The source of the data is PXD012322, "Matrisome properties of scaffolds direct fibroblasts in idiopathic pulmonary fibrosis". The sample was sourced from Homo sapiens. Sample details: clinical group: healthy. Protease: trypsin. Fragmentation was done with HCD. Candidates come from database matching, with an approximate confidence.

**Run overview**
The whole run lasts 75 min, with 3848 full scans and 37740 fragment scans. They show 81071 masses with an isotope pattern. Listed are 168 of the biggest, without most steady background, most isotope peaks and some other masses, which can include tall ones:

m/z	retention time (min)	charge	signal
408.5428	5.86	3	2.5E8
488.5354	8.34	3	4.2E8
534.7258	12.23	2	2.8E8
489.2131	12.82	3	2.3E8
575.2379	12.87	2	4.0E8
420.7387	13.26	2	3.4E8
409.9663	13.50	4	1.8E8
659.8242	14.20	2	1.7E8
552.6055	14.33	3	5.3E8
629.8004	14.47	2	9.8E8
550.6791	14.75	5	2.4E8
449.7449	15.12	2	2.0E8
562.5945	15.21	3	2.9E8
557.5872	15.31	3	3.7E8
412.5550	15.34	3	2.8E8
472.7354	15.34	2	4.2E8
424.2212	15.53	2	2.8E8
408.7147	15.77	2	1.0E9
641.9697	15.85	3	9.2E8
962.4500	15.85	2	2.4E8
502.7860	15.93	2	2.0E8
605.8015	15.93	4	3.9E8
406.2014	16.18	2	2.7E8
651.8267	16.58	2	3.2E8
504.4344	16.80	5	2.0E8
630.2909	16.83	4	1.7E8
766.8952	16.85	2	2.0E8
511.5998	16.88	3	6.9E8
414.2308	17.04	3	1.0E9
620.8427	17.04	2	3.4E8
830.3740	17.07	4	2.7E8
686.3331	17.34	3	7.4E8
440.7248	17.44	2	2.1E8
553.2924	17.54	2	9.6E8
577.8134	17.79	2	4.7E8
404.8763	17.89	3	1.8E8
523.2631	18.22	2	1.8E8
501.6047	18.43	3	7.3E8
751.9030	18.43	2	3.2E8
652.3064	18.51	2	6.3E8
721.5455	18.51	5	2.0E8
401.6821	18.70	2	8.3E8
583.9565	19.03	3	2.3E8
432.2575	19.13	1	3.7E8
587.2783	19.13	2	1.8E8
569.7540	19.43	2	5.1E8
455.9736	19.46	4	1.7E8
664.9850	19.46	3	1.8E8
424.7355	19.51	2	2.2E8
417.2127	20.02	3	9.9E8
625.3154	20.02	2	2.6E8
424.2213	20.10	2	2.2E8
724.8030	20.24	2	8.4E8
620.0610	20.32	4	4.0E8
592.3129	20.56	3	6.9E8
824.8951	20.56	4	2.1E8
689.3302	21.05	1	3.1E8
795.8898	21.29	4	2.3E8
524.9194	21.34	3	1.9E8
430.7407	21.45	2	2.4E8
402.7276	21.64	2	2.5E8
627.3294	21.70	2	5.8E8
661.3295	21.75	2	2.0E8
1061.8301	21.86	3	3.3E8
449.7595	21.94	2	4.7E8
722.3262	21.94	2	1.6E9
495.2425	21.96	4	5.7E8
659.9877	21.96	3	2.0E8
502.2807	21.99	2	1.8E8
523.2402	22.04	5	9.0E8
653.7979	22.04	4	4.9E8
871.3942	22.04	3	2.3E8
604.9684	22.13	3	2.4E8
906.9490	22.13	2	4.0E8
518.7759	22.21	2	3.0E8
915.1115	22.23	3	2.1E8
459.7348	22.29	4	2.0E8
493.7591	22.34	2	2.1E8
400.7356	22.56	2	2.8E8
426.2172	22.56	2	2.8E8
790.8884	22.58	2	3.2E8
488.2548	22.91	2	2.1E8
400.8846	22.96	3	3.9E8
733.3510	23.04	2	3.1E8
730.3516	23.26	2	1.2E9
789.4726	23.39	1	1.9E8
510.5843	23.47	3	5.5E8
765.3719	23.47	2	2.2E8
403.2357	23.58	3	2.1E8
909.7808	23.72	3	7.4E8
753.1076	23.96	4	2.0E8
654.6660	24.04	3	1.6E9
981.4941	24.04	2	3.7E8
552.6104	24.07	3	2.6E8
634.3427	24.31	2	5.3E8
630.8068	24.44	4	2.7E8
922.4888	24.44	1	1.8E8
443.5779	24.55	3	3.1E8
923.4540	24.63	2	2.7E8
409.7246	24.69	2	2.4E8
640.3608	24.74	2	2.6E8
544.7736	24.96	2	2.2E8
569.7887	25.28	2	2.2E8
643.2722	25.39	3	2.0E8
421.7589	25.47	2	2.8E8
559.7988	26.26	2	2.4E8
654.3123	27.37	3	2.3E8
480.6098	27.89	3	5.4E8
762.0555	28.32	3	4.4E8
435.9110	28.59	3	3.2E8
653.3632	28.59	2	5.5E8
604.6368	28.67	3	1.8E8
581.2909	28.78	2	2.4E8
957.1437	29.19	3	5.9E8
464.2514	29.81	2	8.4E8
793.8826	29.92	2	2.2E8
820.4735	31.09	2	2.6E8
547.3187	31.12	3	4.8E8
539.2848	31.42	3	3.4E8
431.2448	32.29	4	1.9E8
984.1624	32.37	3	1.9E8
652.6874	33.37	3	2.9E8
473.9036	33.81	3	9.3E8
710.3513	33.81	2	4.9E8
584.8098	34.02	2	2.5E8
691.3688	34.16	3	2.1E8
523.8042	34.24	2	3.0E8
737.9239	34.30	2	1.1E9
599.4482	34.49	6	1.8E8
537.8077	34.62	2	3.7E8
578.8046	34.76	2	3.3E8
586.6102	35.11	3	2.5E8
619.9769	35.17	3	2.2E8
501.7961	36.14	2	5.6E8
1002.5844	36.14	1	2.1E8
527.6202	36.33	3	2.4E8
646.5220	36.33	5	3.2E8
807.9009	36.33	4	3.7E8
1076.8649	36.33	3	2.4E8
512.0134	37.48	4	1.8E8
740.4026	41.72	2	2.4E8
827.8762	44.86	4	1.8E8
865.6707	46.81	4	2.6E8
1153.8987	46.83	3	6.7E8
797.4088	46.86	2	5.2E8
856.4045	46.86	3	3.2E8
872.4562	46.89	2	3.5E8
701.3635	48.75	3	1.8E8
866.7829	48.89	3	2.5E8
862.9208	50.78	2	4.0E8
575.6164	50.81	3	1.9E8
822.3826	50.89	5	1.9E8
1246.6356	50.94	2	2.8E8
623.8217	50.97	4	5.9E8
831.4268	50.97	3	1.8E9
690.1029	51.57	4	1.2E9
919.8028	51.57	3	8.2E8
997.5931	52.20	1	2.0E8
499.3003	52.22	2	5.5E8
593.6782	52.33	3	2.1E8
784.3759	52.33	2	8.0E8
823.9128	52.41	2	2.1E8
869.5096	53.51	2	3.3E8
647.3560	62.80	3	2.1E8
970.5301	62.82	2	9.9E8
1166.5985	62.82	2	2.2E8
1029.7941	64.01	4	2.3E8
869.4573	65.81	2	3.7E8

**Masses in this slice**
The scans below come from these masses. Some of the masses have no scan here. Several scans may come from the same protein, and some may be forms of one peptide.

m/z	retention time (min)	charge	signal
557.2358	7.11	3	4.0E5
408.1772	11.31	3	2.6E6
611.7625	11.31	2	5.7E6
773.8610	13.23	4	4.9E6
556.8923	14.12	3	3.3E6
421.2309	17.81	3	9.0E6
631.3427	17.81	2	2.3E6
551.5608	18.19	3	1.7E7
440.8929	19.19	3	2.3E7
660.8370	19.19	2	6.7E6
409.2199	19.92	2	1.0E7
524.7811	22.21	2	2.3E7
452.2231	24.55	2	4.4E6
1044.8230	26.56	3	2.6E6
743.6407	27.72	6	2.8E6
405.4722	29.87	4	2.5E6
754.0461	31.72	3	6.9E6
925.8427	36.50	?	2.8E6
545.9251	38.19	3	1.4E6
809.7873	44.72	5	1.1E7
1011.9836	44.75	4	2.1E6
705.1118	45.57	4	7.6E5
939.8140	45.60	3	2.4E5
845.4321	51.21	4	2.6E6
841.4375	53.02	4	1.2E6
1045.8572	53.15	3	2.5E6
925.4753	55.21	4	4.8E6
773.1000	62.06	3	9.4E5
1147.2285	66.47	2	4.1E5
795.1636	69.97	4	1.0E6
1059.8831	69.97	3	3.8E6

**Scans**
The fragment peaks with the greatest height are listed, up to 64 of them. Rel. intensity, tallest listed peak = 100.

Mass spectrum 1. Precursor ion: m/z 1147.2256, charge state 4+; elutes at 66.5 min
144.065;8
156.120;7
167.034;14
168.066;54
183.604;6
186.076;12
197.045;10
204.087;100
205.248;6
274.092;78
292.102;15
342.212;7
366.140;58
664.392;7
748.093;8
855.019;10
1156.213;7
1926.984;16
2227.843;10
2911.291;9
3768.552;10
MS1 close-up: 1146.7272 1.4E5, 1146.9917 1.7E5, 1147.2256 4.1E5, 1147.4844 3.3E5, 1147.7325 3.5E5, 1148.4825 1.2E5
Labelled peaks: no assignments
Proposed peptide: unassigned

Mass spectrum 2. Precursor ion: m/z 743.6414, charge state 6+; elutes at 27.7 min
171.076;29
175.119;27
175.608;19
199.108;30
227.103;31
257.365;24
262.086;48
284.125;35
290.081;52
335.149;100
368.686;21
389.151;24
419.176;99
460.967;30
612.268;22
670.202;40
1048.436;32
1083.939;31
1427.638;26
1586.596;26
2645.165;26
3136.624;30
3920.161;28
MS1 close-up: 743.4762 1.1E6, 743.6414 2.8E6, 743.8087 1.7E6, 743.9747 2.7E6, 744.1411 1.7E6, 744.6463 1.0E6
Labelled peaks:
* 175.119 = y(1)
* 335.149 = y(2)
* 419.176 = y(6)^2+
* 290.081 = b(2)
* 389.151 = b(3)
* 1048.436 = b(9)
* 262.086 = a(2)
* 199.108 = internal PE-CO
* 227.103 = internal PE
* 284.125 = internal GPE
Proposed peptide: C[Carbamidomethyl]EVNHFGFGPEGC[Carbamidomethyl]KPC[Carbamidomethyl]DC[Carbamidomethyl]HPEGSLSLQC[Carbamidomethyl]KDDGRC[Carbamidomethyl]EC[Carbamidomethyl]R as its M+2 isotope, 60%
Protein: Laminin subunit gamma-1 (LAMC1, P11047), if the peptide is right

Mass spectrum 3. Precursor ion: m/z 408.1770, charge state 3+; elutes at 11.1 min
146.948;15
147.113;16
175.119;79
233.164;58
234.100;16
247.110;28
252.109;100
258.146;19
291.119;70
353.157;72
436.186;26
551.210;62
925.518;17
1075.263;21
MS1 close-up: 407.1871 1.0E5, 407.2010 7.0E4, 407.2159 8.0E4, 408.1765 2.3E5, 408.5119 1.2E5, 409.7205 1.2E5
Labelled peaks:
* 147.113 = y(1)
* 436.186 = y(3)
* 551.210 = y(4)
* 252.109 = b(2)
* 353.157 = b(3)
* 258.146 = y(2)-H2O
* 234.100 = b(2)-H2O
Proposed peptide: HNTYGVDC[Carbamidomethyl]EK, 99%
Protein: Laminin subunit gamma-1 (LAMC1, P11047)

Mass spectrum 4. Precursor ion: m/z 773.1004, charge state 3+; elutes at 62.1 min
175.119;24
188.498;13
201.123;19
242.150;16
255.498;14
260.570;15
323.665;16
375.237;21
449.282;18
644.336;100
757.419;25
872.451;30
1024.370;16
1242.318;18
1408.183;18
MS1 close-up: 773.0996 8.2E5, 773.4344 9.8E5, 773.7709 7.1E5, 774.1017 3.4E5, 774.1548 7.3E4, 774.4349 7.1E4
Labelled peaks:
* 175.119 = y(1)
* 375.237 = y(3)
* 644.336 = y(6)
* 757.419 = y(7)
* 872.451 = y(8)
* 201.123 = internal VT
* 242.150 = internal LQ
Proposed peptide: VKEFIVDILQFLDIGPDVTR, 90%
Protein: Matrilin-2 (MATN2, O00339)

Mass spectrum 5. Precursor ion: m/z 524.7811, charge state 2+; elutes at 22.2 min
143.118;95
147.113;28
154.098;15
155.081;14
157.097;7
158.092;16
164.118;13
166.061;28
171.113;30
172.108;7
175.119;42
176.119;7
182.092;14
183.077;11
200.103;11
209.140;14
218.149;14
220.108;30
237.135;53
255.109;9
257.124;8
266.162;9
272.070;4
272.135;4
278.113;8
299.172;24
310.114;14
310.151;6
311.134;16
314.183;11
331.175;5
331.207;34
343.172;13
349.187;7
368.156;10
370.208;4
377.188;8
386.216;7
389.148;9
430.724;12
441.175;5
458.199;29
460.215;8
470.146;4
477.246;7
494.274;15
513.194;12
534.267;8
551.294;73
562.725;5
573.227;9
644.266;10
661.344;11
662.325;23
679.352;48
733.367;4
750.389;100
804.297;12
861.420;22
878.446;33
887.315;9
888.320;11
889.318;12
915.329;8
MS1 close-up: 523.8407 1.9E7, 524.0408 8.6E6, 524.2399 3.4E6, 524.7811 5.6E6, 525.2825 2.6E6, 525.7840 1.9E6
Labelled peaks:
* 175.119 = y(1)
* 331.207 = y(3)
* 494.274 = y(4)
* 551.294 = y(5)
* 679.352 = y(6)
* 750.389 = y(7)
* 878.446 = y(8)
* 171.113 = b(2)
* 299.172 = b(3)
* 370.208 = b(4)
* 158.092 = y(1)-NH3
* 314.183 = y(3)-NH3
* 477.246 = y(4)-NH3
* 534.267 = y(5)-NH3
* 662.325 = y(6)-NH3
* 733.367 = y(7)-NH3
* 861.420 = y(8)-NH3
* 143.118 = a(2)
* 157.097 = internal GV
* 172.108 = internal QA-CO
* 200.103 = internal QA
* 257.124 = internal AQG
* 278.113 = internal GYG
Proposed peptide: GLQAQGYGVR, 99%
Protein: Tumor necrosis factor ligand superfamily member 13 (TNFSF13, O75888) (or a close relative)

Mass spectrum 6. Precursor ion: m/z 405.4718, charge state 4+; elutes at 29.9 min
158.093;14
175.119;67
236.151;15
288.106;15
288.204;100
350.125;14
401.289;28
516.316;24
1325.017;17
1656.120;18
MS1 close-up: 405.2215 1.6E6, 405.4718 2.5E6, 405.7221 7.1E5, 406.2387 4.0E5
Labelled peaks:
* 175.119 = y(1)
* 288.204 = y(2)
* 401.289 = y(3)
* 516.316 = y(4)
* 158.093 = y(1)-NH3
Proposed peptide: LKEAEREVM[Oxidation]DLLR as its M+1 isotope, 90%
Protein: Laminin subunit gamma-1 (LAMC1, P11047)

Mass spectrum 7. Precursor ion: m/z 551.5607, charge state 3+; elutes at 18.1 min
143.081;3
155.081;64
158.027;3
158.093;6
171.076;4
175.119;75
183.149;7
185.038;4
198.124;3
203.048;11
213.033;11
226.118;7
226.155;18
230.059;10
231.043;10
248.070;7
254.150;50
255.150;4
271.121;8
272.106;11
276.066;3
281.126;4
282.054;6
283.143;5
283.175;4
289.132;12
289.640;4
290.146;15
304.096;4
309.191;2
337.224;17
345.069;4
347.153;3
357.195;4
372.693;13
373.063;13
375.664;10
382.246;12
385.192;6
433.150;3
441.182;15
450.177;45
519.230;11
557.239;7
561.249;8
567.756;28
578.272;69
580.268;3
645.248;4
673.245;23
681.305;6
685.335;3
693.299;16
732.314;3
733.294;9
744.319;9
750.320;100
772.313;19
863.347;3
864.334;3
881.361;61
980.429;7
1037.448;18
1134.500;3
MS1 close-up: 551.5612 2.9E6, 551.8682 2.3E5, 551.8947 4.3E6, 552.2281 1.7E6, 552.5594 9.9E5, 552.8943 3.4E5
Labelled peaks:
* 175.119 = y(1)
* 290.146 = y(2)
* 450.177 = y(3)
* 578.272 = y(4)
* 289.640 = y(4)^2+
* 693.299 = y(5)
* 347.153 = y(5)^2+
* 750.320 = y(6)
* 375.664 = y(6)^2+
* 881.361 = y(7)
* 441.182 = y(7)^2+
* 980.429 = y(8)
* 1037.448 = y(9)
* 519.230 = y(9)^2+
* 1134.500 = y(10)
* 567.756 = y(10)^2+
* 231.043 = b(2)
* 673.245 = b(6)
* 772.313 = b(7)
* 158.093 = y(1)-NH3
* 433.150 = y(3)-NH3
* 561.249 = y(4)-NH3
* 281.126 = y(4)-NH3^2+
* 732.314 = y(6)-H2O
* 733.294 = y(6)-NH3
* 863.347 = y(7)-H2O
* 864.334 = y(7)-NH3
* 213.033 = b(2)-H2O
* 373.063 = b(3)-H2O
* 203.048 = a(2)
* 645.248 = a(6)
* 744.319 = a(7)
* 155.081 = internal PG
* 226.155 = internal KP
* 230.059 = internal SC[Carbamidomethyl]-H2O
* 248.070 = internal SC[Carbamidomethyl]
* 254.150 = internal PGV
* 276.066 = internal C[Carbamidomethyl]D
* 283.175 = internal KPG
* 289.132 = internal C[Carbamidomethyl]K
* 304.096 = internal MGD
* 382.246 = internal KPGV
* 385.192 = internal PGVM
* 557.239 = internal PGVMGD
Proposed peptide: C[Pyro-carbamidomethyl]SC[Carbamidomethyl]KPGVMGDKC[Carbamidomethyl]DR, 75%
Protein: Laminin subunit gamma-1 (LAMC1, P11047), if the peptide is right

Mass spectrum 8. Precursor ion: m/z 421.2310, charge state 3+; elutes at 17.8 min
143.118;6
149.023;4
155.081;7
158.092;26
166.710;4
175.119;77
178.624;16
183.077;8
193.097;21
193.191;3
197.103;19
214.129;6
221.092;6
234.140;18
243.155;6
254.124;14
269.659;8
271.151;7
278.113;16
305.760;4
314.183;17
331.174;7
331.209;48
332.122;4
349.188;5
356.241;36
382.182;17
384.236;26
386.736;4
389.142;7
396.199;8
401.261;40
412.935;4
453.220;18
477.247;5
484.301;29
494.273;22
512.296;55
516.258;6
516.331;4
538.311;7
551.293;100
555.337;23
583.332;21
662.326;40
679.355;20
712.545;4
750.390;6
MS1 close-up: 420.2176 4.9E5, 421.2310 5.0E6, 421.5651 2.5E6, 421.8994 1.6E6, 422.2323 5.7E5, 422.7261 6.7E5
Against scan 5, this peptide measures about 213.12 Da heavier. Recurring here: scan 5's y(1), y(3), y(4), y(5), y(6) and y(7). Shifted by that mass: that scan's b(2) to 384.236 (b(4) here), b(3) to 512.296 (b(5) here), b(4) to 583.332 (b(6) here).
Labelled peaks:
* 175.119 = y(1)
* 331.209 = y(3)
* 494.273 = y(4)
* 551.293 = y(5)
* 679.355 = y(6)
* 750.390 = y(7)
* 214.129 = b(2)
* 271.151 = b(3)
* 384.236 = b(4)
* 512.296 = b(5)
* 583.332 = b(6)
* 158.092 = y(1)-NH3
* 314.183 = y(3)-NH3
* 477.247 = y(4)-NH3
* 662.326 = y(6)-NH3
* 197.103 = b(2)-NH3
* 254.124 = b(3)-NH3
* 243.155 = a(3)
* 356.241 = a(4)
* 484.301 = a(5)
* 555.337 = a(6)
* 193.097 = internal GY-CO
* 221.092 = internal GY
* 278.113 = internal GYG
Proposed peptide: GRGLQAQGYGVR, 99%
Protein: Tumor necrosis factor ligand superfamily member 13 (TNFSF13, O75888) (or a close relative)

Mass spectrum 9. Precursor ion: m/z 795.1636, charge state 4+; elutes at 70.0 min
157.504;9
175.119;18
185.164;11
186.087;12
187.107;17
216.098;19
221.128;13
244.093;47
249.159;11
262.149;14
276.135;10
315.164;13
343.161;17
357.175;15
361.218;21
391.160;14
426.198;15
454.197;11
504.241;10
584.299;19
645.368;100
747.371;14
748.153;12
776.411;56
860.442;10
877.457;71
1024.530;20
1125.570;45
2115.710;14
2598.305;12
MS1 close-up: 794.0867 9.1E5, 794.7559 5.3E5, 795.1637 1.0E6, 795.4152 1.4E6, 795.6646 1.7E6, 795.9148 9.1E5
Labelled peaks:
* 175.119 = y(1)
* 262.149 = y(2)
* 361.218 = y(3)
* 645.368 = y(6)
* 776.411 = y(7)
* 877.457 = y(8)
* 1024.530 = y(9)
* 1125.570 = y(10)
* 357.175 = b(3)
* 584.299 = b(6)
* 747.371 = b(7)
* 860.442 = b(8)
* 186.087 = internal GQ
* 187.107 = internal VS
* 216.098 = internal SQ
* 244.093 = internal QD
* 276.135 = internal FQ
* 315.164 = internal SQV
* 343.161 = internal QDV
* 391.160 = internal FQD
* 504.241 = internal LFQD
Proposed peptide: IQDAGVYLLYSQVLFQDVTFTMGQVVSR, 90%
Protein: Tumor necrosis factor ligand superfamily member 13 (TNFSF13, O75888) (or a close relative)

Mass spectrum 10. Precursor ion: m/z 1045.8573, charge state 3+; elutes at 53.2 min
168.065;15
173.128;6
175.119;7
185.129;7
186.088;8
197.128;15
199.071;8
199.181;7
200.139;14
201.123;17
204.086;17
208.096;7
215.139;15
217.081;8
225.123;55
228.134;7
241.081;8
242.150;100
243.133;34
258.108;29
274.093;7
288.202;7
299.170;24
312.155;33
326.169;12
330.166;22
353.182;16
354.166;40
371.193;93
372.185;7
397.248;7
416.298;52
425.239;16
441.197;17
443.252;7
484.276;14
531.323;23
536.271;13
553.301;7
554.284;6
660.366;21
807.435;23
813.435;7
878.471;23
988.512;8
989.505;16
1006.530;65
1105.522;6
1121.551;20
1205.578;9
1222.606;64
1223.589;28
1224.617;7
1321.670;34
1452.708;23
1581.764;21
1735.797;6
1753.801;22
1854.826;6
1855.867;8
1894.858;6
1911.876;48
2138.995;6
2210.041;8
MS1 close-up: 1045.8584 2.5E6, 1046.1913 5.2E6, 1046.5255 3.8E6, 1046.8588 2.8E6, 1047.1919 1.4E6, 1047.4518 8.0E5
Labelled peaks:
* 416.298 = y(3)
* 531.323 = y(4)
* 660.366 = y(5)
* 807.435 = y(6)
* 878.471 = y(7)
* 1006.530 = y(8)
* 1121.551 = y(9)
* 1222.606 = y(10)
* 1321.670 = y(11)
* 1452.708 = y(12)
* 1581.764 = y(13)
* 1753.801 = y(15)
* 1911.876 = y(17)
* 2138.995 = y(19)
* 2210.041 = y(20)
* 1105.522 = y(20)^2+
* 242.150 = b(2)
* 371.193 = b(3)
* 484.276 = b(4)
* 813.435 = b(7)
* 200.139 = y(3)-NH3^2+
* 988.512 = y(8)-H2O
* 989.505 = y(8)-NH3
* 1205.578 = y(10)-NH3
* 1735.797 = y(15)-H2O
* 1894.858 = y(17)-NH3
* 225.123 = b(2)-NH3
* 353.182 = b(3)-H2O
* 354.166 = b(3)-NH3
* 173.128 = internal SL-CO
* 185.129 = internal IA
* 186.088 = internal AN
* 199.071 = internal ES-H2O
* 201.123 = internal SL
* 215.139 = internal EL-CO
* 217.081 = internal ES
* 228.134 = internal NL
* 243.133 = internal EL
* 258.108 = internal QE
* 299.170 = internal IAN
* 312.155 = internal LES-H2O
* 330.166 = internal LES
* 443.252 = internal LESL
Proposed peptide: LQELESLIANLGTGDEMVTDQAFEDRLK, 99%
Protein: Laminin subunit gamma-1 (LAMC1, P11047)

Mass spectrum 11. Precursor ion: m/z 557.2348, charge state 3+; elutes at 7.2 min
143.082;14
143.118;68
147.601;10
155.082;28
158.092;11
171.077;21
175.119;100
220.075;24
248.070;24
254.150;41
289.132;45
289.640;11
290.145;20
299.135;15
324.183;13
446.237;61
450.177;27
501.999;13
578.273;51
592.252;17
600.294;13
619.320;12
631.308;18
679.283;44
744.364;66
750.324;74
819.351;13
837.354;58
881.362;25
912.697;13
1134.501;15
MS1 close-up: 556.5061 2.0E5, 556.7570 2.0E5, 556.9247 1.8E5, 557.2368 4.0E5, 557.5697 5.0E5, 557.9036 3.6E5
Labelled peaks:
* 175.119 = y(1)
* 290.145 = y(2)
* 450.177 = y(3)
* 578.273 = y(4)
* 289.640 = y(4)^2+
* 750.324 = y(6)
* 881.362 = y(7)
* 1134.501 = y(10)
* 248.070 = b(2)
* 158.092 = y(1)-NH3
* 220.075 = a(2)
* 254.150 = internal PGV
Proposed peptide: C[Carbamidomethyl]SC[Carbamidomethyl]KPGVMGDKC[Carbamidomethyl]DR, 99%
Protein: Laminin subunit gamma-1 (LAMC1, P11047)

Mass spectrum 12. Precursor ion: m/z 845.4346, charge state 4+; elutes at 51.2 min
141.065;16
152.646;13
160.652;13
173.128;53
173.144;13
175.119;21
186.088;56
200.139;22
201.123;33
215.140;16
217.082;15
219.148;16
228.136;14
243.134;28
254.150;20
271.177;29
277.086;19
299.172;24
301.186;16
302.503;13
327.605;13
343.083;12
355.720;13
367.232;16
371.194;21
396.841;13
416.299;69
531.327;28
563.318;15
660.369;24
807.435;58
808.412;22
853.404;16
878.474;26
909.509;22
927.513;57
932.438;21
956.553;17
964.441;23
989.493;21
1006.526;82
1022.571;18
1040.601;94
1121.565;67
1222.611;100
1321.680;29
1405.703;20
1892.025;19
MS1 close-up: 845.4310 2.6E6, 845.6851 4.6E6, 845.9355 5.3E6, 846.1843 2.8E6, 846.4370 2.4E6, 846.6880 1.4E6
Relative to scan 10, this peptide measures about 243.16 Da heavier. Recurring here: that scan's y(4), y(5), y(6), y(7), y(8), y(9), y(10) and y(11).
Labelled peaks:
* 416.299 = y(3)
* 531.327 = y(4)
* 660.369 = y(5)
* 807.435 = y(6)
* 878.474 = y(7)
* 1006.526 = y(8)
* 1121.565 = y(9)
* 1222.611 = y(10)
* 1321.680 = y(11)
* 964.441 = y(17)^2+
* 927.513 = b(8)
* 1040.601 = b(9)
* 200.139 = y(3)-NH3^2+
* 932.438 = y(17)-CH4SO^2+
* 909.509 = b(8)-H2O
* 173.128 = internal SL-CO
* 186.088 = internal AN
* 201.123 = internal SL
* 215.140 = internal EL-CO
* 217.082 = internal ES
* 228.136 = internal NL
* 243.134 = internal EL
* 277.086 = internal EM[Oxidation]
* 299.172 = internal IAN
* 371.194 = internal LQE
Proposed peptide: VKLQELESLIANLGTGDEM[Oxidation]VTDQAFEDRLK, 90%
Protein: Laminin subunit gamma-1 (LAMC1, P11047)

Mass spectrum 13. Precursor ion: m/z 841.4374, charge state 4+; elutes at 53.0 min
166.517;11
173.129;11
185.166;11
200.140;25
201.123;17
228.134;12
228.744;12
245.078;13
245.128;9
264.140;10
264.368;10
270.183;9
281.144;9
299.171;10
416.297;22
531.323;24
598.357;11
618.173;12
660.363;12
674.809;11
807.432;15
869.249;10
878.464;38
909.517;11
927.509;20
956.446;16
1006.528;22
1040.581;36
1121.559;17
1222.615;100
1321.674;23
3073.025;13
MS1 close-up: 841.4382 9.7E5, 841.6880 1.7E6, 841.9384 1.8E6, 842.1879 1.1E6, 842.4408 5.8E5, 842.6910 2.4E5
Against scan 12, this peptide measures about 15.99 Da lighter. The peaks in common include scan 12's y(4), y(5), y(6), y(7), y(8), y(9), y(10) and y(11). Moved by the same mass, divided by the ion's charge: that scan's y(17)^2+ to 956.446.
Labelled peaks:
* 416.297 = y(3)
* 531.323 = y(4)
* 660.363 = y(5)
* 807.432 = y(6)
* 878.464 = y(7)
* 1006.528 = y(8)
* 1121.559 = y(9)
* 1222.615 = y(10)
* 1321.674 = y(11)
* 956.446 = y(17)^2+
* 598.357 = b(5)
* 927.509 = b(8)
* 1040.581 = b(9)
* 200.140 = y(3)-NH3^2+
* 909.517 = b(8)-H2O
* 173.129 = internal SL-CO
* 201.123 = internal SL
* 228.134 = internal NL
* 245.078 = internal DE
* 299.171 = internal IAN
Proposed peptide: VKLQELESLIANLGTGDEMVTDQAFEDRLK, 90%
Protein: Laminin subunit gamma-1 (LAMC1, P11047)

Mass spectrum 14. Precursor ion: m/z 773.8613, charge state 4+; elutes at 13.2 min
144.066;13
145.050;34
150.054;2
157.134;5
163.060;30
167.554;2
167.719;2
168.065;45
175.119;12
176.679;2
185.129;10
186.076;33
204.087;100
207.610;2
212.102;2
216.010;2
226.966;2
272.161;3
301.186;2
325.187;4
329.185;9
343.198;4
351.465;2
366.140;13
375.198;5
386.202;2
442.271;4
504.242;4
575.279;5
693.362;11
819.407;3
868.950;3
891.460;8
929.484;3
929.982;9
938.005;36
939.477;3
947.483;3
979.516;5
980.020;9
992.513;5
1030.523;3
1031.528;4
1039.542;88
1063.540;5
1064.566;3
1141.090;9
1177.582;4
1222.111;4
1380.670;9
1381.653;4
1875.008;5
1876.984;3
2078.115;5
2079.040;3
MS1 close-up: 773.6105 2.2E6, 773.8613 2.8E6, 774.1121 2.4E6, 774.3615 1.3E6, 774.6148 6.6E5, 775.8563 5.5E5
Labelled peaks:
* 175.119 = y(1)
* 375.198 = y(3)
* 504.242 = y(4)
* 575.279 = y(5)
* 891.460 = y(8)
* 1063.540 = y(10)
* 1177.582 = y(11)
* 185.129 = b(2)
* 272.161 = b(3)
* 343.198 = b(4)
* 442.271 = b(5)
* 325.187 = b(4)-H2O
* 157.134 = a(2)
* 144.066 = oxonium HexNAc fragment
* 168.065 = oxonium HexNAc-2H2O
* 186.076 = oxonium HexNAc-H2O
* 204.087 = oxonium HexNAc
* 366.140 = oxonium HexHexNAc
* 693.362 = Y1^3+
* 938.005 = Y0^2+
* 1039.542 = Y1^2+
* 1141.090 = Y2^2+
* 1222.111 = Y3^2+
* 1875.008 = Y0
* 301.186 = internal TKA
* 329.185 = internal KAE
* 386.202 = internal SAVQ
Proposed peptide: IASAVQKN[Glycan:HexNAc2Hex5]ATSTKAEAER as its M+1 isotope, 90%
Protein: Laminin subunit gamma-1 (LAMC1, P11047)

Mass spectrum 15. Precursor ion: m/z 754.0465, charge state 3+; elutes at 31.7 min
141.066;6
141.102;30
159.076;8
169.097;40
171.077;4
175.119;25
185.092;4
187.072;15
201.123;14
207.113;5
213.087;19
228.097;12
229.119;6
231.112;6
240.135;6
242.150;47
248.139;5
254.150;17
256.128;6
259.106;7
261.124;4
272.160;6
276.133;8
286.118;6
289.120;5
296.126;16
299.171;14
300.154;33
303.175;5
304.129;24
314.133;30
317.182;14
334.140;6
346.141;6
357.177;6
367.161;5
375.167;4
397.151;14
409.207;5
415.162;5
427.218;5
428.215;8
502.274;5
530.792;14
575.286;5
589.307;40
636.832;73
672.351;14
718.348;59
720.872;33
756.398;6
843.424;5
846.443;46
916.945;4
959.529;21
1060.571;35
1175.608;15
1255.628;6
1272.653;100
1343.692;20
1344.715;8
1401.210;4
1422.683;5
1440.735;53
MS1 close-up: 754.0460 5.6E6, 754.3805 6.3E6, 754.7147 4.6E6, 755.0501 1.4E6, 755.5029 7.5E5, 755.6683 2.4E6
Labelled peaks:
* 175.119 = y(1)
* 303.175 = y(2)
* 502.274 = y(4)
* 589.307 = y(5)
* 718.348 = y(6)
* 846.443 = y(7)
* 959.529 = y(8)
* 1060.571 = y(9)
* 530.792 = y(9)^2+
* 1175.608 = y(10)
* 1272.653 = y(11)
* 636.832 = y(11)^2+
* 1343.692 = y(12)
* 672.351 = y(12)^2+
* 1440.735 = y(13)
* 720.872 = y(13)^2+
* 756.398 = y(14)^2+
* 843.424 = y(16)^2+
* 187.072 = b(2)
* 300.154 = b(3)
* 428.215 = b(4)
* 575.286 = b(5)
* 1255.628 = y(11)-NH3
* 159.076 = a(2)
* 272.160 = a(3)
* 141.102 = internal AP-CO
* 169.097 = internal AP
* 185.092 = internal PD-CO
* 201.123 = internal DL-CO
* 213.087 = internal PD
* 229.119 = internal DL
* 240.135 = internal APA
* 242.150 = internal LQ
* 248.139 = internal QF-CO
* 256.128 = internal SAP
* 276.133 = internal QF
* 296.126 = internal PDT-H2O
* 314.133 = internal PDT
* 357.177 = internal DLQ
* 427.218 = internal PDTL
Proposed peptide: ADLQFSSAPAPDTLKESQAQR, 99%
Protein: Collagen alpha-4(IV) chain (COL4A4, P53420)

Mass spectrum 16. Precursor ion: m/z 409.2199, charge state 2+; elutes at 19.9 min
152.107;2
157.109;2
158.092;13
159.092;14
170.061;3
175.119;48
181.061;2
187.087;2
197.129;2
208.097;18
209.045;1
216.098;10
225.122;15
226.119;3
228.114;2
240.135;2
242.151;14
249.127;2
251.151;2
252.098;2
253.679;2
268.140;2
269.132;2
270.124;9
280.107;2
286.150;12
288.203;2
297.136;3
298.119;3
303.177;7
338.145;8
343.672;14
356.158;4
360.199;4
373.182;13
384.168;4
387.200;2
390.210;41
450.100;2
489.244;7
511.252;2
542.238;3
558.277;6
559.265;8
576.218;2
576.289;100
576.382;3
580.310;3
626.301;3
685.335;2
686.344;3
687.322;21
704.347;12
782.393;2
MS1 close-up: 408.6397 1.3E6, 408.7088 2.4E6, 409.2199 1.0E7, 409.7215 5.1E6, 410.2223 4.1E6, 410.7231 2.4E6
Labelled peaks:
* 175.119 = y(1)
* 303.177 = y(2)
* 390.210 = y(3)
* 576.289 = y(4)
* 242.151 = b(3)
* 157.109 = y(1)-H2O
* 158.092 = y(1)-NH3
* 286.150 = y(2)-NH3
* 373.182 = y(3)-NH3
* 558.277 = y(4)-H2O
* 559.265 = y(4)-NH3
* 216.098 = internal SQ
* 387.200 = internal LWS
* 159.092 = immonium W
Proposed peptide: AGLWSQR, 90%
Protein: E1A-binding protein p400 (EP400, Q96L91)

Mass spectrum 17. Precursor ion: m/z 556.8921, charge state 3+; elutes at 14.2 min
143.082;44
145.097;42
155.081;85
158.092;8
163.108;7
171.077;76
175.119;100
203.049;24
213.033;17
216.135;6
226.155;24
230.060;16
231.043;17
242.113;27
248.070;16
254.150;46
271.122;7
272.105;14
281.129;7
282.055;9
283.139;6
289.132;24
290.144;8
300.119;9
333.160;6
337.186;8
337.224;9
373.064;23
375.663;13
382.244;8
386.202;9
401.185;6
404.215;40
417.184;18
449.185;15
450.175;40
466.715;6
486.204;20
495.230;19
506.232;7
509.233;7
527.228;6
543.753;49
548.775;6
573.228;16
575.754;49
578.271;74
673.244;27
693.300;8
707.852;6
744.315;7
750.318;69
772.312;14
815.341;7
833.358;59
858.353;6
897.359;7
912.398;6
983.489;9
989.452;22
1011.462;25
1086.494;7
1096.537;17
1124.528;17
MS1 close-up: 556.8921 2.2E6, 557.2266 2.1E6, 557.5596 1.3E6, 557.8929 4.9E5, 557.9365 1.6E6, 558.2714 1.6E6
Against scan 11, the neutral mass is about 1.03 Da lighter. The peaks in common include that scan's y(1), y(2), y(3), y(4) and y(6).
Labelled peaks:
* 175.119 = y(1)
* 290.144 = y(2)
* 450.175 = y(3)
* 578.271 = y(4)
* 693.300 = y(5)
* 750.318 = y(6)
* 375.663 = y(6)^2+
* 897.359 = y(7)
* 449.185 = y(7)^2+
* 527.228 = y(9)^2+
* 575.754 = y(10)^2+
* 231.043 = b(2)
* 673.244 = b(6)
* 772.312 = b(7)
* 158.092 = y(1)-NH3
* 281.129 = y(4)-NH3^2+
* 833.358 = y(7)-CH4SO
* 417.184 = y(7)-CH4SO^2+
* 989.452 = y(9)-CH4SO
* 495.230 = y(9)-CH4SO^2+
* 1086.494 = y(10)-CH4SO
* 543.753 = y(10)-CH4SO^2+
* 213.033 = b(2)-H2O
* 373.064 = b(3)-H2O
* 203.049 = a(2)
* 744.315 = a(7)
* 254.150 = internal PGV
* 382.244 = internal KPGV
* 401.185 = internal PGVM[Oxidation]
Proposed peptide: C[Pyro-carbamidomethyl]SC[Carbamidomethyl]KPGVM[Oxidation]GDKC[Carbamidomethyl]DR, 75%
Protein: Laminin subunit gamma-1 (LAMC1, P11047), if the peptide is right

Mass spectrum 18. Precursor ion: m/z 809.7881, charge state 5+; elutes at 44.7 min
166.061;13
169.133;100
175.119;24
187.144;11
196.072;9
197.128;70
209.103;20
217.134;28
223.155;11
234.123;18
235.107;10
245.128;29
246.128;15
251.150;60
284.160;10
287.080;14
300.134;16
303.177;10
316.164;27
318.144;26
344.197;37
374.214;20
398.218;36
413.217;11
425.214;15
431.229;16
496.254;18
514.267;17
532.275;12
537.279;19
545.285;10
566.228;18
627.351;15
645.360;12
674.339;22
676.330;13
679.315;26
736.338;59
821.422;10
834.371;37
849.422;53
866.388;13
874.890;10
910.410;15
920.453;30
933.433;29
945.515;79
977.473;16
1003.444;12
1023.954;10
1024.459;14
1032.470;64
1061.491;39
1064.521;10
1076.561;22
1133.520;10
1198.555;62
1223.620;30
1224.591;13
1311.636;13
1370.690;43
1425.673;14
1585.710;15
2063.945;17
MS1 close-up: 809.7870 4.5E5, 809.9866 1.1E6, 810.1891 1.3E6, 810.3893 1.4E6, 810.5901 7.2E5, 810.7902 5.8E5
Labelled peaks:
* 175.119 = y(1)
* 303.177 = y(2)
* 374.214 = y(3)
* 537.279 = y(4)
* 674.339 = y(5)
* 834.371 = y(6)
* 933.433 = y(7)
* 1061.491 = y(8)
* 1198.555 = y(9)
* 1311.636 = y(10)
* 1425.673 = y(11)
* 1585.710 = y(12)
* 874.890 = y(13)^2+
* 910.410 = y(14)^2+
* 2063.945 = y(16)
* 1032.470 = y(16)^2+
* 209.103 = b(2)
* 566.228 = b(5)
* 679.315 = b(6)
* 736.338 = b(7)
* 849.422 = b(8)
* 425.214 = b(8)^2+
* 920.453 = b(9)
* 977.473 = b(10)
* 1064.521 = b(11)
* 866.388 = y(13)-NH3^2+
* 1023.954 = y(16)-NH3^2+
* 821.422 = a(8)
* 169.133 = internal PV-CO
* 197.128 = internal PV
* 217.134 = internal PF-CO
* 223.155 = internal IH-CO
* 235.107 = internal FS
* 245.128 = internal PF
* 251.150 = internal IH
* 316.164 = internal PFA
* 344.197 = internal PVF
* 431.229 = internal PVFS
* 532.275 = internal PVFST
* 645.360 = internal PVFSTL
* 1024.459 = y(16)-NH3^2+ 13C
Proposed peptide: AHNQDLGLAGSC[Carbamidomethyl]LPVFSTLPFAYC[Carbamidomethyl]NIHQVC[Carbamidomethyl]HYAQR, 99%
Protein: Collagen alpha-4(IV) chain (COL4A4, P53420)

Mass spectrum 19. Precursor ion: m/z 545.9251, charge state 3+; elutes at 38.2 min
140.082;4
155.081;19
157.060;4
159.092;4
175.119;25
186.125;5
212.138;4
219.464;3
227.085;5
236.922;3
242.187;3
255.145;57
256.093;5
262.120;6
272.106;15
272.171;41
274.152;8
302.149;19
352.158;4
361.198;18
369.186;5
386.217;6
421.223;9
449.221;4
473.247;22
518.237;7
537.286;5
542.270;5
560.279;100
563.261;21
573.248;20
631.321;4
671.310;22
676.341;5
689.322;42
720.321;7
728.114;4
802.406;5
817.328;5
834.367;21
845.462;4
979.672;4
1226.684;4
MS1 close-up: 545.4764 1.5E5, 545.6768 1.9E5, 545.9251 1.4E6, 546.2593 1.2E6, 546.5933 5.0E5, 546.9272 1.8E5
Labelled peaks:
* 175.119 = y(1)
* 272.171 = y(2)
* 386.217 = y(3)
* 473.247 = y(4)
* 560.279 = y(5)
* 689.322 = y(6)
* 802.406 = y(7)
* 272.106 = b(2)
* 573.248 = b(5)
* 720.321 = b(6)
* 834.367 = b(7)
* 255.145 = y(2)-NH3
* 369.186 = y(3)-NH3
* 542.270 = y(5)-H2O
* 671.310 = y(6)-H2O
* 817.328 = b(7)-NH3
* 155.081 = internal PG
* 262.120 = internal FN
* 302.149 = internal PGF
* 449.221 = internal PGFF
* 563.261 = internal PGFFN
* 676.341 = internal PGFFNL
Proposed peptide: C[Pyro-carbamidomethyl]KPGFFNLESSNPR, 75%
Protein: Laminin subunit gamma-1 (LAMC1, P11047), if the peptide is right

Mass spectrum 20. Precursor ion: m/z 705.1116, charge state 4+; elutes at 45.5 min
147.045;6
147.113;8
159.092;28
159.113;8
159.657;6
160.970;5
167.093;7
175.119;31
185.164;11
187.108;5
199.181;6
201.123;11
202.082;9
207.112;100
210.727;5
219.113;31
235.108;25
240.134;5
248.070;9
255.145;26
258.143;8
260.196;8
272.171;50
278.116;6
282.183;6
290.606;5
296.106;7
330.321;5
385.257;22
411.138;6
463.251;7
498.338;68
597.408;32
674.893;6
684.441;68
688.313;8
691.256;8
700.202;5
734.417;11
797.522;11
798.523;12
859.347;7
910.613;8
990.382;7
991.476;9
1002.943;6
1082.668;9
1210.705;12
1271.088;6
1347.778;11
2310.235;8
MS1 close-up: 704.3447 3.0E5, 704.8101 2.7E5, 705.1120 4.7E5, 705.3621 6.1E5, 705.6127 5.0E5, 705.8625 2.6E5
Labelled peaks:
* 175.119 = y(1)
* 272.171 = y(2)
* 385.257 = y(3)
* 498.338 = y(4)
* 597.408 = y(5)
* 684.441 = y(6)
* 797.522 = y(7)
* 910.613 = y(8)
* 1082.668 = y(10)
* 1210.705 = y(11)
* 1347.778 = y(12)
* 235.108 = b(2)
* 255.145 = y(2)-NH3
* 207.112 = a(2)
* 159.113 = internal SV-CO
* 187.108 = internal SV
* 201.123 = internal LS
* 202.082 = internal NS
* 248.070 = internal SC[Carbamidomethyl]
* 278.116 = internal YN
Proposed peptide: AYNSC[Carbamidomethyl]YSAGVFHLHQGDILSVIIPR, 99%
Protein: Tumor necrosis factor ligand superfamily member 13 (TNFSF13, O75888) (or a close relative)

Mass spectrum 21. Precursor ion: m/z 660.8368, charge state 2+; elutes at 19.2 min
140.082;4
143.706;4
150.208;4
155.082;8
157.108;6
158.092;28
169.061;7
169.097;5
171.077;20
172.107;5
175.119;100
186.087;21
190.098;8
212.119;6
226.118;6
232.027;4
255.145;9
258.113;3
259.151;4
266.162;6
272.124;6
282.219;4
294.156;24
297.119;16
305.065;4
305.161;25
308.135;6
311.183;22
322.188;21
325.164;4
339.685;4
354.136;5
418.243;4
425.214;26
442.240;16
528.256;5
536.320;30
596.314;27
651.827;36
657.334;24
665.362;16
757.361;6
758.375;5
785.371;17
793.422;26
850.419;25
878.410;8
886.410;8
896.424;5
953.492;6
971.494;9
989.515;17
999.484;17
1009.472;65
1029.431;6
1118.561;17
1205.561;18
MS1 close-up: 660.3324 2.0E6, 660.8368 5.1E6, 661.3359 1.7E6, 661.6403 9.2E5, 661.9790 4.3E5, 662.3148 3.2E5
Labelled peaks:
* 175.119 = y(1)
* 322.188 = y(2)
* 536.320 = y(4)
* 665.362 = y(5)
* 793.422 = y(6)
* 596.314 = y(10)^2+
* 528.256 = b(5)
* 886.410 = b(8)
* 999.484 = b(9)
* 157.108 = y(1)-H2O
* 158.092 = y(1)-NH3
* 305.161 = y(2)-NH3
* 418.243 = y(3)-NH3
* 989.515 = y(8)-NH3
* 169.061 = b(2)-H2O
* 297.119 = b(3)-H2O
* 971.494 = a(9)
* 651.827 = precursor-H2O^2+
* 186.087 = internal GQ
Proposed peptide: EGQGRQETLFR, 99%
Protein: Tumor necrosis factor ligand superfamily member 13 (TNFSF13, O75888) (or a close relative)

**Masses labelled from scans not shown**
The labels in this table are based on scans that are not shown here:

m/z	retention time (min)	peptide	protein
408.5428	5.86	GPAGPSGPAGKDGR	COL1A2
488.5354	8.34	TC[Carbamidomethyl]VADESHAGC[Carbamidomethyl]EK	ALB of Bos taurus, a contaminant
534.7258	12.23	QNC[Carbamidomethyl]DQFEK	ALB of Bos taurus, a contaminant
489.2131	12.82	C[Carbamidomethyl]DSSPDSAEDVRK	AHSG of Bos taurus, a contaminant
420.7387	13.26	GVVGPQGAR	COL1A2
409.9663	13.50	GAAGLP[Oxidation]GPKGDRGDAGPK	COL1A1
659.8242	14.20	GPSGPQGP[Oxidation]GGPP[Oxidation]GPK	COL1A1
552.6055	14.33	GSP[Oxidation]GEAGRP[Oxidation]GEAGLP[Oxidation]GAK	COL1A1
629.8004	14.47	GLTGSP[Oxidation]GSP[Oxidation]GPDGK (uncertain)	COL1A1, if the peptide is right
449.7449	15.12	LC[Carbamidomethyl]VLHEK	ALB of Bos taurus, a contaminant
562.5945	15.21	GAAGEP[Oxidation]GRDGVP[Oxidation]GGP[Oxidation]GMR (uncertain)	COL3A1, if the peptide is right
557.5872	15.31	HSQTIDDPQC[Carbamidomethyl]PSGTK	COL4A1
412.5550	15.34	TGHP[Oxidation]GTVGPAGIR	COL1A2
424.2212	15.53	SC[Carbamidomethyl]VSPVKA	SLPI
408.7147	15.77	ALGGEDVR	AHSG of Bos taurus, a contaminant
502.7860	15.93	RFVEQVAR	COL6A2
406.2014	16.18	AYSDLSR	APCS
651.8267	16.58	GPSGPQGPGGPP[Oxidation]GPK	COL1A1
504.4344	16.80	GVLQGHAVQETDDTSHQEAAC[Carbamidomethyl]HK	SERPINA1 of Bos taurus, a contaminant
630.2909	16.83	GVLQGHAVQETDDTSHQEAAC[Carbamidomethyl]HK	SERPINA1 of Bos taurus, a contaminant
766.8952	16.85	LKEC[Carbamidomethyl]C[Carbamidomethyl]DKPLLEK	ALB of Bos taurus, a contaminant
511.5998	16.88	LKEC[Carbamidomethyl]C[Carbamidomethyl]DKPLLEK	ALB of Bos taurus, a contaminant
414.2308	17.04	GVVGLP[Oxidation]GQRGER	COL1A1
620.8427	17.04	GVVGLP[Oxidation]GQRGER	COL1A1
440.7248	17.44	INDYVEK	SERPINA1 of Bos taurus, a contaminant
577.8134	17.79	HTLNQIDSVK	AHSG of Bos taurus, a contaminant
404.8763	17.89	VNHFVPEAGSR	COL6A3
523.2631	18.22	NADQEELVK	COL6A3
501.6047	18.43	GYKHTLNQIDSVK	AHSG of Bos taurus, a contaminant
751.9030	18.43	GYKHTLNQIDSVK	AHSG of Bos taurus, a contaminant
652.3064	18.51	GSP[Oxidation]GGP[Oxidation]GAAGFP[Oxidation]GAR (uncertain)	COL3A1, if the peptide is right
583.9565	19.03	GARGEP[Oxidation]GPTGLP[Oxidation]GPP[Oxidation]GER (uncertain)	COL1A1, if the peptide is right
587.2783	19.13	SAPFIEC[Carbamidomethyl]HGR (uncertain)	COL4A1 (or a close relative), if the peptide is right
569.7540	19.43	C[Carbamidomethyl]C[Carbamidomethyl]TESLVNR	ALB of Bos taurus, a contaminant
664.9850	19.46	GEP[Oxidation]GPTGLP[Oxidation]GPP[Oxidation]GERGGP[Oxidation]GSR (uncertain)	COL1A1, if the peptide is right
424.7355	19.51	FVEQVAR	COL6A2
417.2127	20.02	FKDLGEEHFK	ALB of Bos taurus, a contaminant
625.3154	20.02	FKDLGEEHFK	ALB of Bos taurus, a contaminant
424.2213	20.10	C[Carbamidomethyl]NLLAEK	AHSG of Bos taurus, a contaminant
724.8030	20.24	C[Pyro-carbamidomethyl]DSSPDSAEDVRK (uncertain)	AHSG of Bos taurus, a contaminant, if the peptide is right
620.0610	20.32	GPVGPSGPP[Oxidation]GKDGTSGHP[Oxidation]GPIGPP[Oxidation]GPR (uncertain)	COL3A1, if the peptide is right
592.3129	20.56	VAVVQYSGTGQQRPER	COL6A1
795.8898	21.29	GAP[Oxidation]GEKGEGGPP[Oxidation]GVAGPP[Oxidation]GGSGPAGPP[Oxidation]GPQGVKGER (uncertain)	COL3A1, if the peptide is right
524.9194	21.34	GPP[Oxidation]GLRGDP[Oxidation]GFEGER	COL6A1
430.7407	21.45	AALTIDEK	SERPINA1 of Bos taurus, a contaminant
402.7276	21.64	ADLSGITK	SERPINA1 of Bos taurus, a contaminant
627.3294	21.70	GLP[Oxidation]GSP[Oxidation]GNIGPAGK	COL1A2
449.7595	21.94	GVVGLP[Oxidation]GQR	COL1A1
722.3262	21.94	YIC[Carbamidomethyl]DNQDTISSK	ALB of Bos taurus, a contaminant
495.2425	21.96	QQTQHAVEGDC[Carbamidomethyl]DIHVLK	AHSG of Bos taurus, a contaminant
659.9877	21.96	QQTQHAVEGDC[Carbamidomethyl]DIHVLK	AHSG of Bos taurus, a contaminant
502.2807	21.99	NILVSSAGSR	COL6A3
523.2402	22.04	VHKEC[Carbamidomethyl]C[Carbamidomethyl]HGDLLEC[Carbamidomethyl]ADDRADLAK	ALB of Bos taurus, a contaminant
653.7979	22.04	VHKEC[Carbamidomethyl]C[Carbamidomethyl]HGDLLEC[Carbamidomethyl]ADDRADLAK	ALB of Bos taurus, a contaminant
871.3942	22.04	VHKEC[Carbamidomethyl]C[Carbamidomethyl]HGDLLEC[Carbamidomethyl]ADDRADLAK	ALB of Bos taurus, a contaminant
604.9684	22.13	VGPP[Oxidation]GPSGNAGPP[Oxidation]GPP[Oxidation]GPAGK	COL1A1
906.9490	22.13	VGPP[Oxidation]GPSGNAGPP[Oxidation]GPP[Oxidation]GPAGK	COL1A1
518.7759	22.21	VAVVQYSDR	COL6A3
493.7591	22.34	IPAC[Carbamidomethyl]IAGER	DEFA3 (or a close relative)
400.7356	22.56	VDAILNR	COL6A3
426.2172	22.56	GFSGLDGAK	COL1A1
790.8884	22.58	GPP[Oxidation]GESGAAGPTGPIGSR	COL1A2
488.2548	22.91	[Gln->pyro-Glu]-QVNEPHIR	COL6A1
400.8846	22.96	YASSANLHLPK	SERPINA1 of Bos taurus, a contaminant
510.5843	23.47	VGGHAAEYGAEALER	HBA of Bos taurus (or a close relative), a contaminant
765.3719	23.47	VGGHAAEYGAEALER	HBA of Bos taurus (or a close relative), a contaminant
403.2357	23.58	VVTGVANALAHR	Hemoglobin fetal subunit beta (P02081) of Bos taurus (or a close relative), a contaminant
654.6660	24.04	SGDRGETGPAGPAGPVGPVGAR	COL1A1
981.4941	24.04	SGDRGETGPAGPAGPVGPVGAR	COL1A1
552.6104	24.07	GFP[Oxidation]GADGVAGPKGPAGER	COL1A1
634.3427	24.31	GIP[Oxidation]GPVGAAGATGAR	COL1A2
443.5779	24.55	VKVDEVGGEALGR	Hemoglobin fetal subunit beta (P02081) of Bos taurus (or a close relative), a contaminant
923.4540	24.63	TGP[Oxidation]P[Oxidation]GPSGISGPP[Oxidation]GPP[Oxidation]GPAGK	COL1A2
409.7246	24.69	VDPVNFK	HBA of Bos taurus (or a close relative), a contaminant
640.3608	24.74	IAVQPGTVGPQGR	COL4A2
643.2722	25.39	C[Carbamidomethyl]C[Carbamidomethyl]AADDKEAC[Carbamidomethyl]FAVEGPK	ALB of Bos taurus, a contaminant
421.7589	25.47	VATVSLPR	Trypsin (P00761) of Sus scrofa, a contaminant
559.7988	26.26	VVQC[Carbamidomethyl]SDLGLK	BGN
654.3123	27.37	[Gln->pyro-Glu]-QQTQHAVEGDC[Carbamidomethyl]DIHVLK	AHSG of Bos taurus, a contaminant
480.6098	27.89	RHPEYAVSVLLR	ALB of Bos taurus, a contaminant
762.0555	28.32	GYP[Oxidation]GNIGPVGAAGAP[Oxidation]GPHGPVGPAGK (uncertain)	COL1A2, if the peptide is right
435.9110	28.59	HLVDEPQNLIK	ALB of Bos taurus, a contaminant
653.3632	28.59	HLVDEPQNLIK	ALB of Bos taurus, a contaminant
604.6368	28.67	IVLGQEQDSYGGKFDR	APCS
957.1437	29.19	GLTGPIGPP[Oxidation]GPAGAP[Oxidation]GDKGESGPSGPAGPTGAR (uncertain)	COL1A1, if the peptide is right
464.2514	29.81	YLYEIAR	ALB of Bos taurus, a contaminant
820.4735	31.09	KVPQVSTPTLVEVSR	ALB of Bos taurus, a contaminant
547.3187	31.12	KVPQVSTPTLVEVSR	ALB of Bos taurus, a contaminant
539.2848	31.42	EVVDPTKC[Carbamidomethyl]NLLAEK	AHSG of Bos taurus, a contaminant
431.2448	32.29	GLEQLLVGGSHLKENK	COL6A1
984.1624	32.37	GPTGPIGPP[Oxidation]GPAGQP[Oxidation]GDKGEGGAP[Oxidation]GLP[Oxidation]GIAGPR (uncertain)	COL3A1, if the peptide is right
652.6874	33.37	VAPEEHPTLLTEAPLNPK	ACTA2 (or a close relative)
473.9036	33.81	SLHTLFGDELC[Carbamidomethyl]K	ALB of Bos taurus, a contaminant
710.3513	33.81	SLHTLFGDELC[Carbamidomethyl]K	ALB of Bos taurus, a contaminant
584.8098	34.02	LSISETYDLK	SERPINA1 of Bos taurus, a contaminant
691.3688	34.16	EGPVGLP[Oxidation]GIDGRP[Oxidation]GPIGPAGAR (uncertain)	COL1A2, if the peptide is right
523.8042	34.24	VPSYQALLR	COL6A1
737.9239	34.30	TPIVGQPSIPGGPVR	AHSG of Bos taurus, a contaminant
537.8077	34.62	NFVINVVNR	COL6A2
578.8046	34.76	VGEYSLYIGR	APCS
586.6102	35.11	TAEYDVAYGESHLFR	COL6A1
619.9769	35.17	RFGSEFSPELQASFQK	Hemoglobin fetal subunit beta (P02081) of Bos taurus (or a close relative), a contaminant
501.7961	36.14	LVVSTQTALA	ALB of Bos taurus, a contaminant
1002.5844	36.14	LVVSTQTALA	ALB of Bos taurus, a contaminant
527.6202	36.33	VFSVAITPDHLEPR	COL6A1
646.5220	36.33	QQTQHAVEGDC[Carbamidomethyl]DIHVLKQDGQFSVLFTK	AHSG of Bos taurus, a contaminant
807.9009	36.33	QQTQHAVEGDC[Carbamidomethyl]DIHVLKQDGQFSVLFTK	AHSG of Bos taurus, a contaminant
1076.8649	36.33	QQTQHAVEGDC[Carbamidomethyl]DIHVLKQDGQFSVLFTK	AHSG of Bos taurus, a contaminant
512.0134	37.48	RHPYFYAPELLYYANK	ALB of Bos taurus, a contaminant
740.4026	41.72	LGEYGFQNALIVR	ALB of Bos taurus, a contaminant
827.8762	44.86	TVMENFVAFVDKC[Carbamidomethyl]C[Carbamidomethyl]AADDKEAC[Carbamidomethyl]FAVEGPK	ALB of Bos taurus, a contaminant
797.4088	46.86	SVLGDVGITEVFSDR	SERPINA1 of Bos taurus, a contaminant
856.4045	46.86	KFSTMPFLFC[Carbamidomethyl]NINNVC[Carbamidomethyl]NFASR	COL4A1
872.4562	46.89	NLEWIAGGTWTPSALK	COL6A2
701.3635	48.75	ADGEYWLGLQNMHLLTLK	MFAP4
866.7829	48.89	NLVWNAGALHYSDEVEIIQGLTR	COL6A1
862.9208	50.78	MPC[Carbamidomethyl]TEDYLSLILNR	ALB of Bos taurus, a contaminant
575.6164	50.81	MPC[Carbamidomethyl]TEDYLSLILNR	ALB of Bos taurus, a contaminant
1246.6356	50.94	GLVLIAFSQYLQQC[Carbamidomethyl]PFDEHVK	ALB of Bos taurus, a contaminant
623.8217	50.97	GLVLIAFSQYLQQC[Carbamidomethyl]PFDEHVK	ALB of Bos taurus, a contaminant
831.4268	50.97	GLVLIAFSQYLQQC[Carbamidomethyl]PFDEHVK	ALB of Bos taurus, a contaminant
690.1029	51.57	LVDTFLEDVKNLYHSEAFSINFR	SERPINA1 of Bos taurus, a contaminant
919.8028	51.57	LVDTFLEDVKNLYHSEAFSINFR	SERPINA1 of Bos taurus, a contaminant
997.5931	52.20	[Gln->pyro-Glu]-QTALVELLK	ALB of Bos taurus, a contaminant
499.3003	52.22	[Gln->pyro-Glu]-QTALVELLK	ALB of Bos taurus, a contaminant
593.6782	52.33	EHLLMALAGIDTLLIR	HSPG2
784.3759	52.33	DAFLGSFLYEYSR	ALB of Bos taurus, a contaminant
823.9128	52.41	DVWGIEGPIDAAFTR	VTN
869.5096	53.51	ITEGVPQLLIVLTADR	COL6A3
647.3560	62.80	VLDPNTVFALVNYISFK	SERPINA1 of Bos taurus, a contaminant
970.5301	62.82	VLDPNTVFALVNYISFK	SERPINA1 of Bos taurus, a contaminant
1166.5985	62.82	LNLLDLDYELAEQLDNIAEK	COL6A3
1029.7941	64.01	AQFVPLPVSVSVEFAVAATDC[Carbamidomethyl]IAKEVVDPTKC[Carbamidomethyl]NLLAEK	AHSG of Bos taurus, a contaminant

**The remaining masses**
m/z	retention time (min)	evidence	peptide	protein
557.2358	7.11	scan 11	C[Carbamidomethyl]SC[Carbamidomethyl]KPGVMGDKC[Carbamidomethyl]DR	LAMC1
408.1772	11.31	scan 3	HNTYGVDC[Carbamidomethyl]EK	LAMC1
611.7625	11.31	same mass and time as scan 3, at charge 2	HNTYGVDC[Carbamidomethyl]EK	LAMC1
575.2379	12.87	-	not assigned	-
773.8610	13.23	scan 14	IASAVQKN[Glycan:HexNAc2Hex5]ATSTKAEAER as its M+1 isotope	LAMC1
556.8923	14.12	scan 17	C[Pyro-carbamidomethyl]SC[Carbamidomethyl]KPGVM[Oxidation]GDKC[Carbamidomethyl]DR (uncertain)	LAMC1, if the peptide is right
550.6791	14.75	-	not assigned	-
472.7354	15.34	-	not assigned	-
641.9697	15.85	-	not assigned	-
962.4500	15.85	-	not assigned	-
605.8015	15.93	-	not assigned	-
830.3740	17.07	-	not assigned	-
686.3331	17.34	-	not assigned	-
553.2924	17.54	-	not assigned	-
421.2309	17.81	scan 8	GRGLQAQGYGVR	TNFSF13 (or a close relative)
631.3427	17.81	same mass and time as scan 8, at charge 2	GRGLQAQGYGVR	TNFSF13 (or a close relative)
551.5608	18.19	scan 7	C[Pyro-carbamidomethyl]SC[Carbamidomethyl]KPGVMGDKC[Carbamidomethyl]DR (uncertain)	LAMC1, if the peptide is right
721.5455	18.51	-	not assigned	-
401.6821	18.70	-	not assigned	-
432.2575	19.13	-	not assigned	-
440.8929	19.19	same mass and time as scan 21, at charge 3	EGQGRQETLFR	TNFSF13 (or a close relative)
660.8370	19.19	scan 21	EGQGRQETLFR	TNFSF13 (or a close relative)
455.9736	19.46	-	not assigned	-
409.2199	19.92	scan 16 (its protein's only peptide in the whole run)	AGLWSQR	EP400 (rests on one peptide)
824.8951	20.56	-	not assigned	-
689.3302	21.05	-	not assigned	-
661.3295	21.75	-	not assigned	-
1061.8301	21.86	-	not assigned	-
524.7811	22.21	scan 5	GLQAQGYGVR	TNFSF13 (or a close relative)
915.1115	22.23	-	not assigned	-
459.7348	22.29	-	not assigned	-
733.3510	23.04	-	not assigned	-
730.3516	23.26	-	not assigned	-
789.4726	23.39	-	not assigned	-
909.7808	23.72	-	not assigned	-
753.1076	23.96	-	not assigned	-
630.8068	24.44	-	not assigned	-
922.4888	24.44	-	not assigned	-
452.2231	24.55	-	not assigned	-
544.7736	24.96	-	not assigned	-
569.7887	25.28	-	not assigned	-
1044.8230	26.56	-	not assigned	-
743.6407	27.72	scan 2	C[Carbamidomethyl]EVNHFGFGPEGC[Carbamidomethyl]KPC[Carbamidomethyl]DC[Carbamidomethyl]HPEGSLSLQC[Carbamidomethyl]KDDGRC[Carbamidomethyl]EC[Carbamidomethyl]R as its M+2 isotope (uncertain)	LAMC1, if the peptide is right
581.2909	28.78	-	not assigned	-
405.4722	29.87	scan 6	LKEAEREVM[Oxidation]DLLR as its M+1 isotope	LAMC1
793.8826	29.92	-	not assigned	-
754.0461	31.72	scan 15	ADLQFSSAPAPDTLKESQAQR	COL4A4
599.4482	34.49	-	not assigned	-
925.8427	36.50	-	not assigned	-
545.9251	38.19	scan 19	C[Pyro-carbamidomethyl]KPGFFNLESSNPR (uncertain)	LAMC1, if the peptide is right
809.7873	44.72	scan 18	AHNQDLGLAGSC[Carbamidomethyl]LPVFSTLPFAYC[Carbamidomethyl]NIHQVC[Carbamidomethyl]HYAQR	COL4A4
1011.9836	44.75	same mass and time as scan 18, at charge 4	AHNQDLGLAGSC[Carbamidomethyl]LPVFSTLPFAYC[Carbamidomethyl]NIHQVC[Carbamidomethyl]HYAQR	COL4A4
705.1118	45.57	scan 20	AYNSC[Carbamidomethyl]YSAGVFHLHQGDILSVIIPR	TNFSF13 (or a close relative)
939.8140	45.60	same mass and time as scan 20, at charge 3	AYNSC[Carbamidomethyl]YSAGVFHLHQGDILSVIIPR	TNFSF13 (or a close relative)
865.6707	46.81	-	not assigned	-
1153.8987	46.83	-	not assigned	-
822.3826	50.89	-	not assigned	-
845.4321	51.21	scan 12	VKLQELESLIANLGTGDEM[Oxidation]VTDQAFEDRLK	LAMC1
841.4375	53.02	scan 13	VKLQELESLIANLGTGDEMVTDQAFEDRLK	LAMC1
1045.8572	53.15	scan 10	LQELESLIANLGTGDEMVTDQAFEDRLK	LAMC1
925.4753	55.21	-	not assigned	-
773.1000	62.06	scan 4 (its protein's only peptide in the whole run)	VKEFIVDILQFLDIGPDVTR	MATN2 (rests on one peptide)
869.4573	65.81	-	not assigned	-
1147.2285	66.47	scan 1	not assigned	-
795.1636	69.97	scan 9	IQDAGVYLLYSQVLFQDVTFTMGQVVSR	TNFSF13 (or a close relative)
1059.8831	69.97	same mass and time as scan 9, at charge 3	IQDAGVYLLYSQVLFQDVTFTMGQVVSR	TNFSF13 (or a close relative)

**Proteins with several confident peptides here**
- Scans 3, 6, 10, 11, 12, 13 and 14: 6 peptides of Laminin subunit gamma-1 (LAMC1, P11047). These scans cover residues 309-318, 416-429, 1047-1087 and 1432-1449 of its 1609 residues. Scans 2, 7, 17 and 19 may belong here too.
- Scans 5, 8, 9, 20 and 21: 5 peptides of Tumor necrosis factor ligand superfamily member 13 (TNFSF13, O75888). These scans cover residues 145-195 and 207-231 of its 250 residues. Each could also come from a close relative.
- Scans 15 and 18: 2 peptides of Collagen alpha-4(IV) chain (COL4A4, P53420). These scans cover residues 1502-1536 and 1657-1677 of its 1690 residues.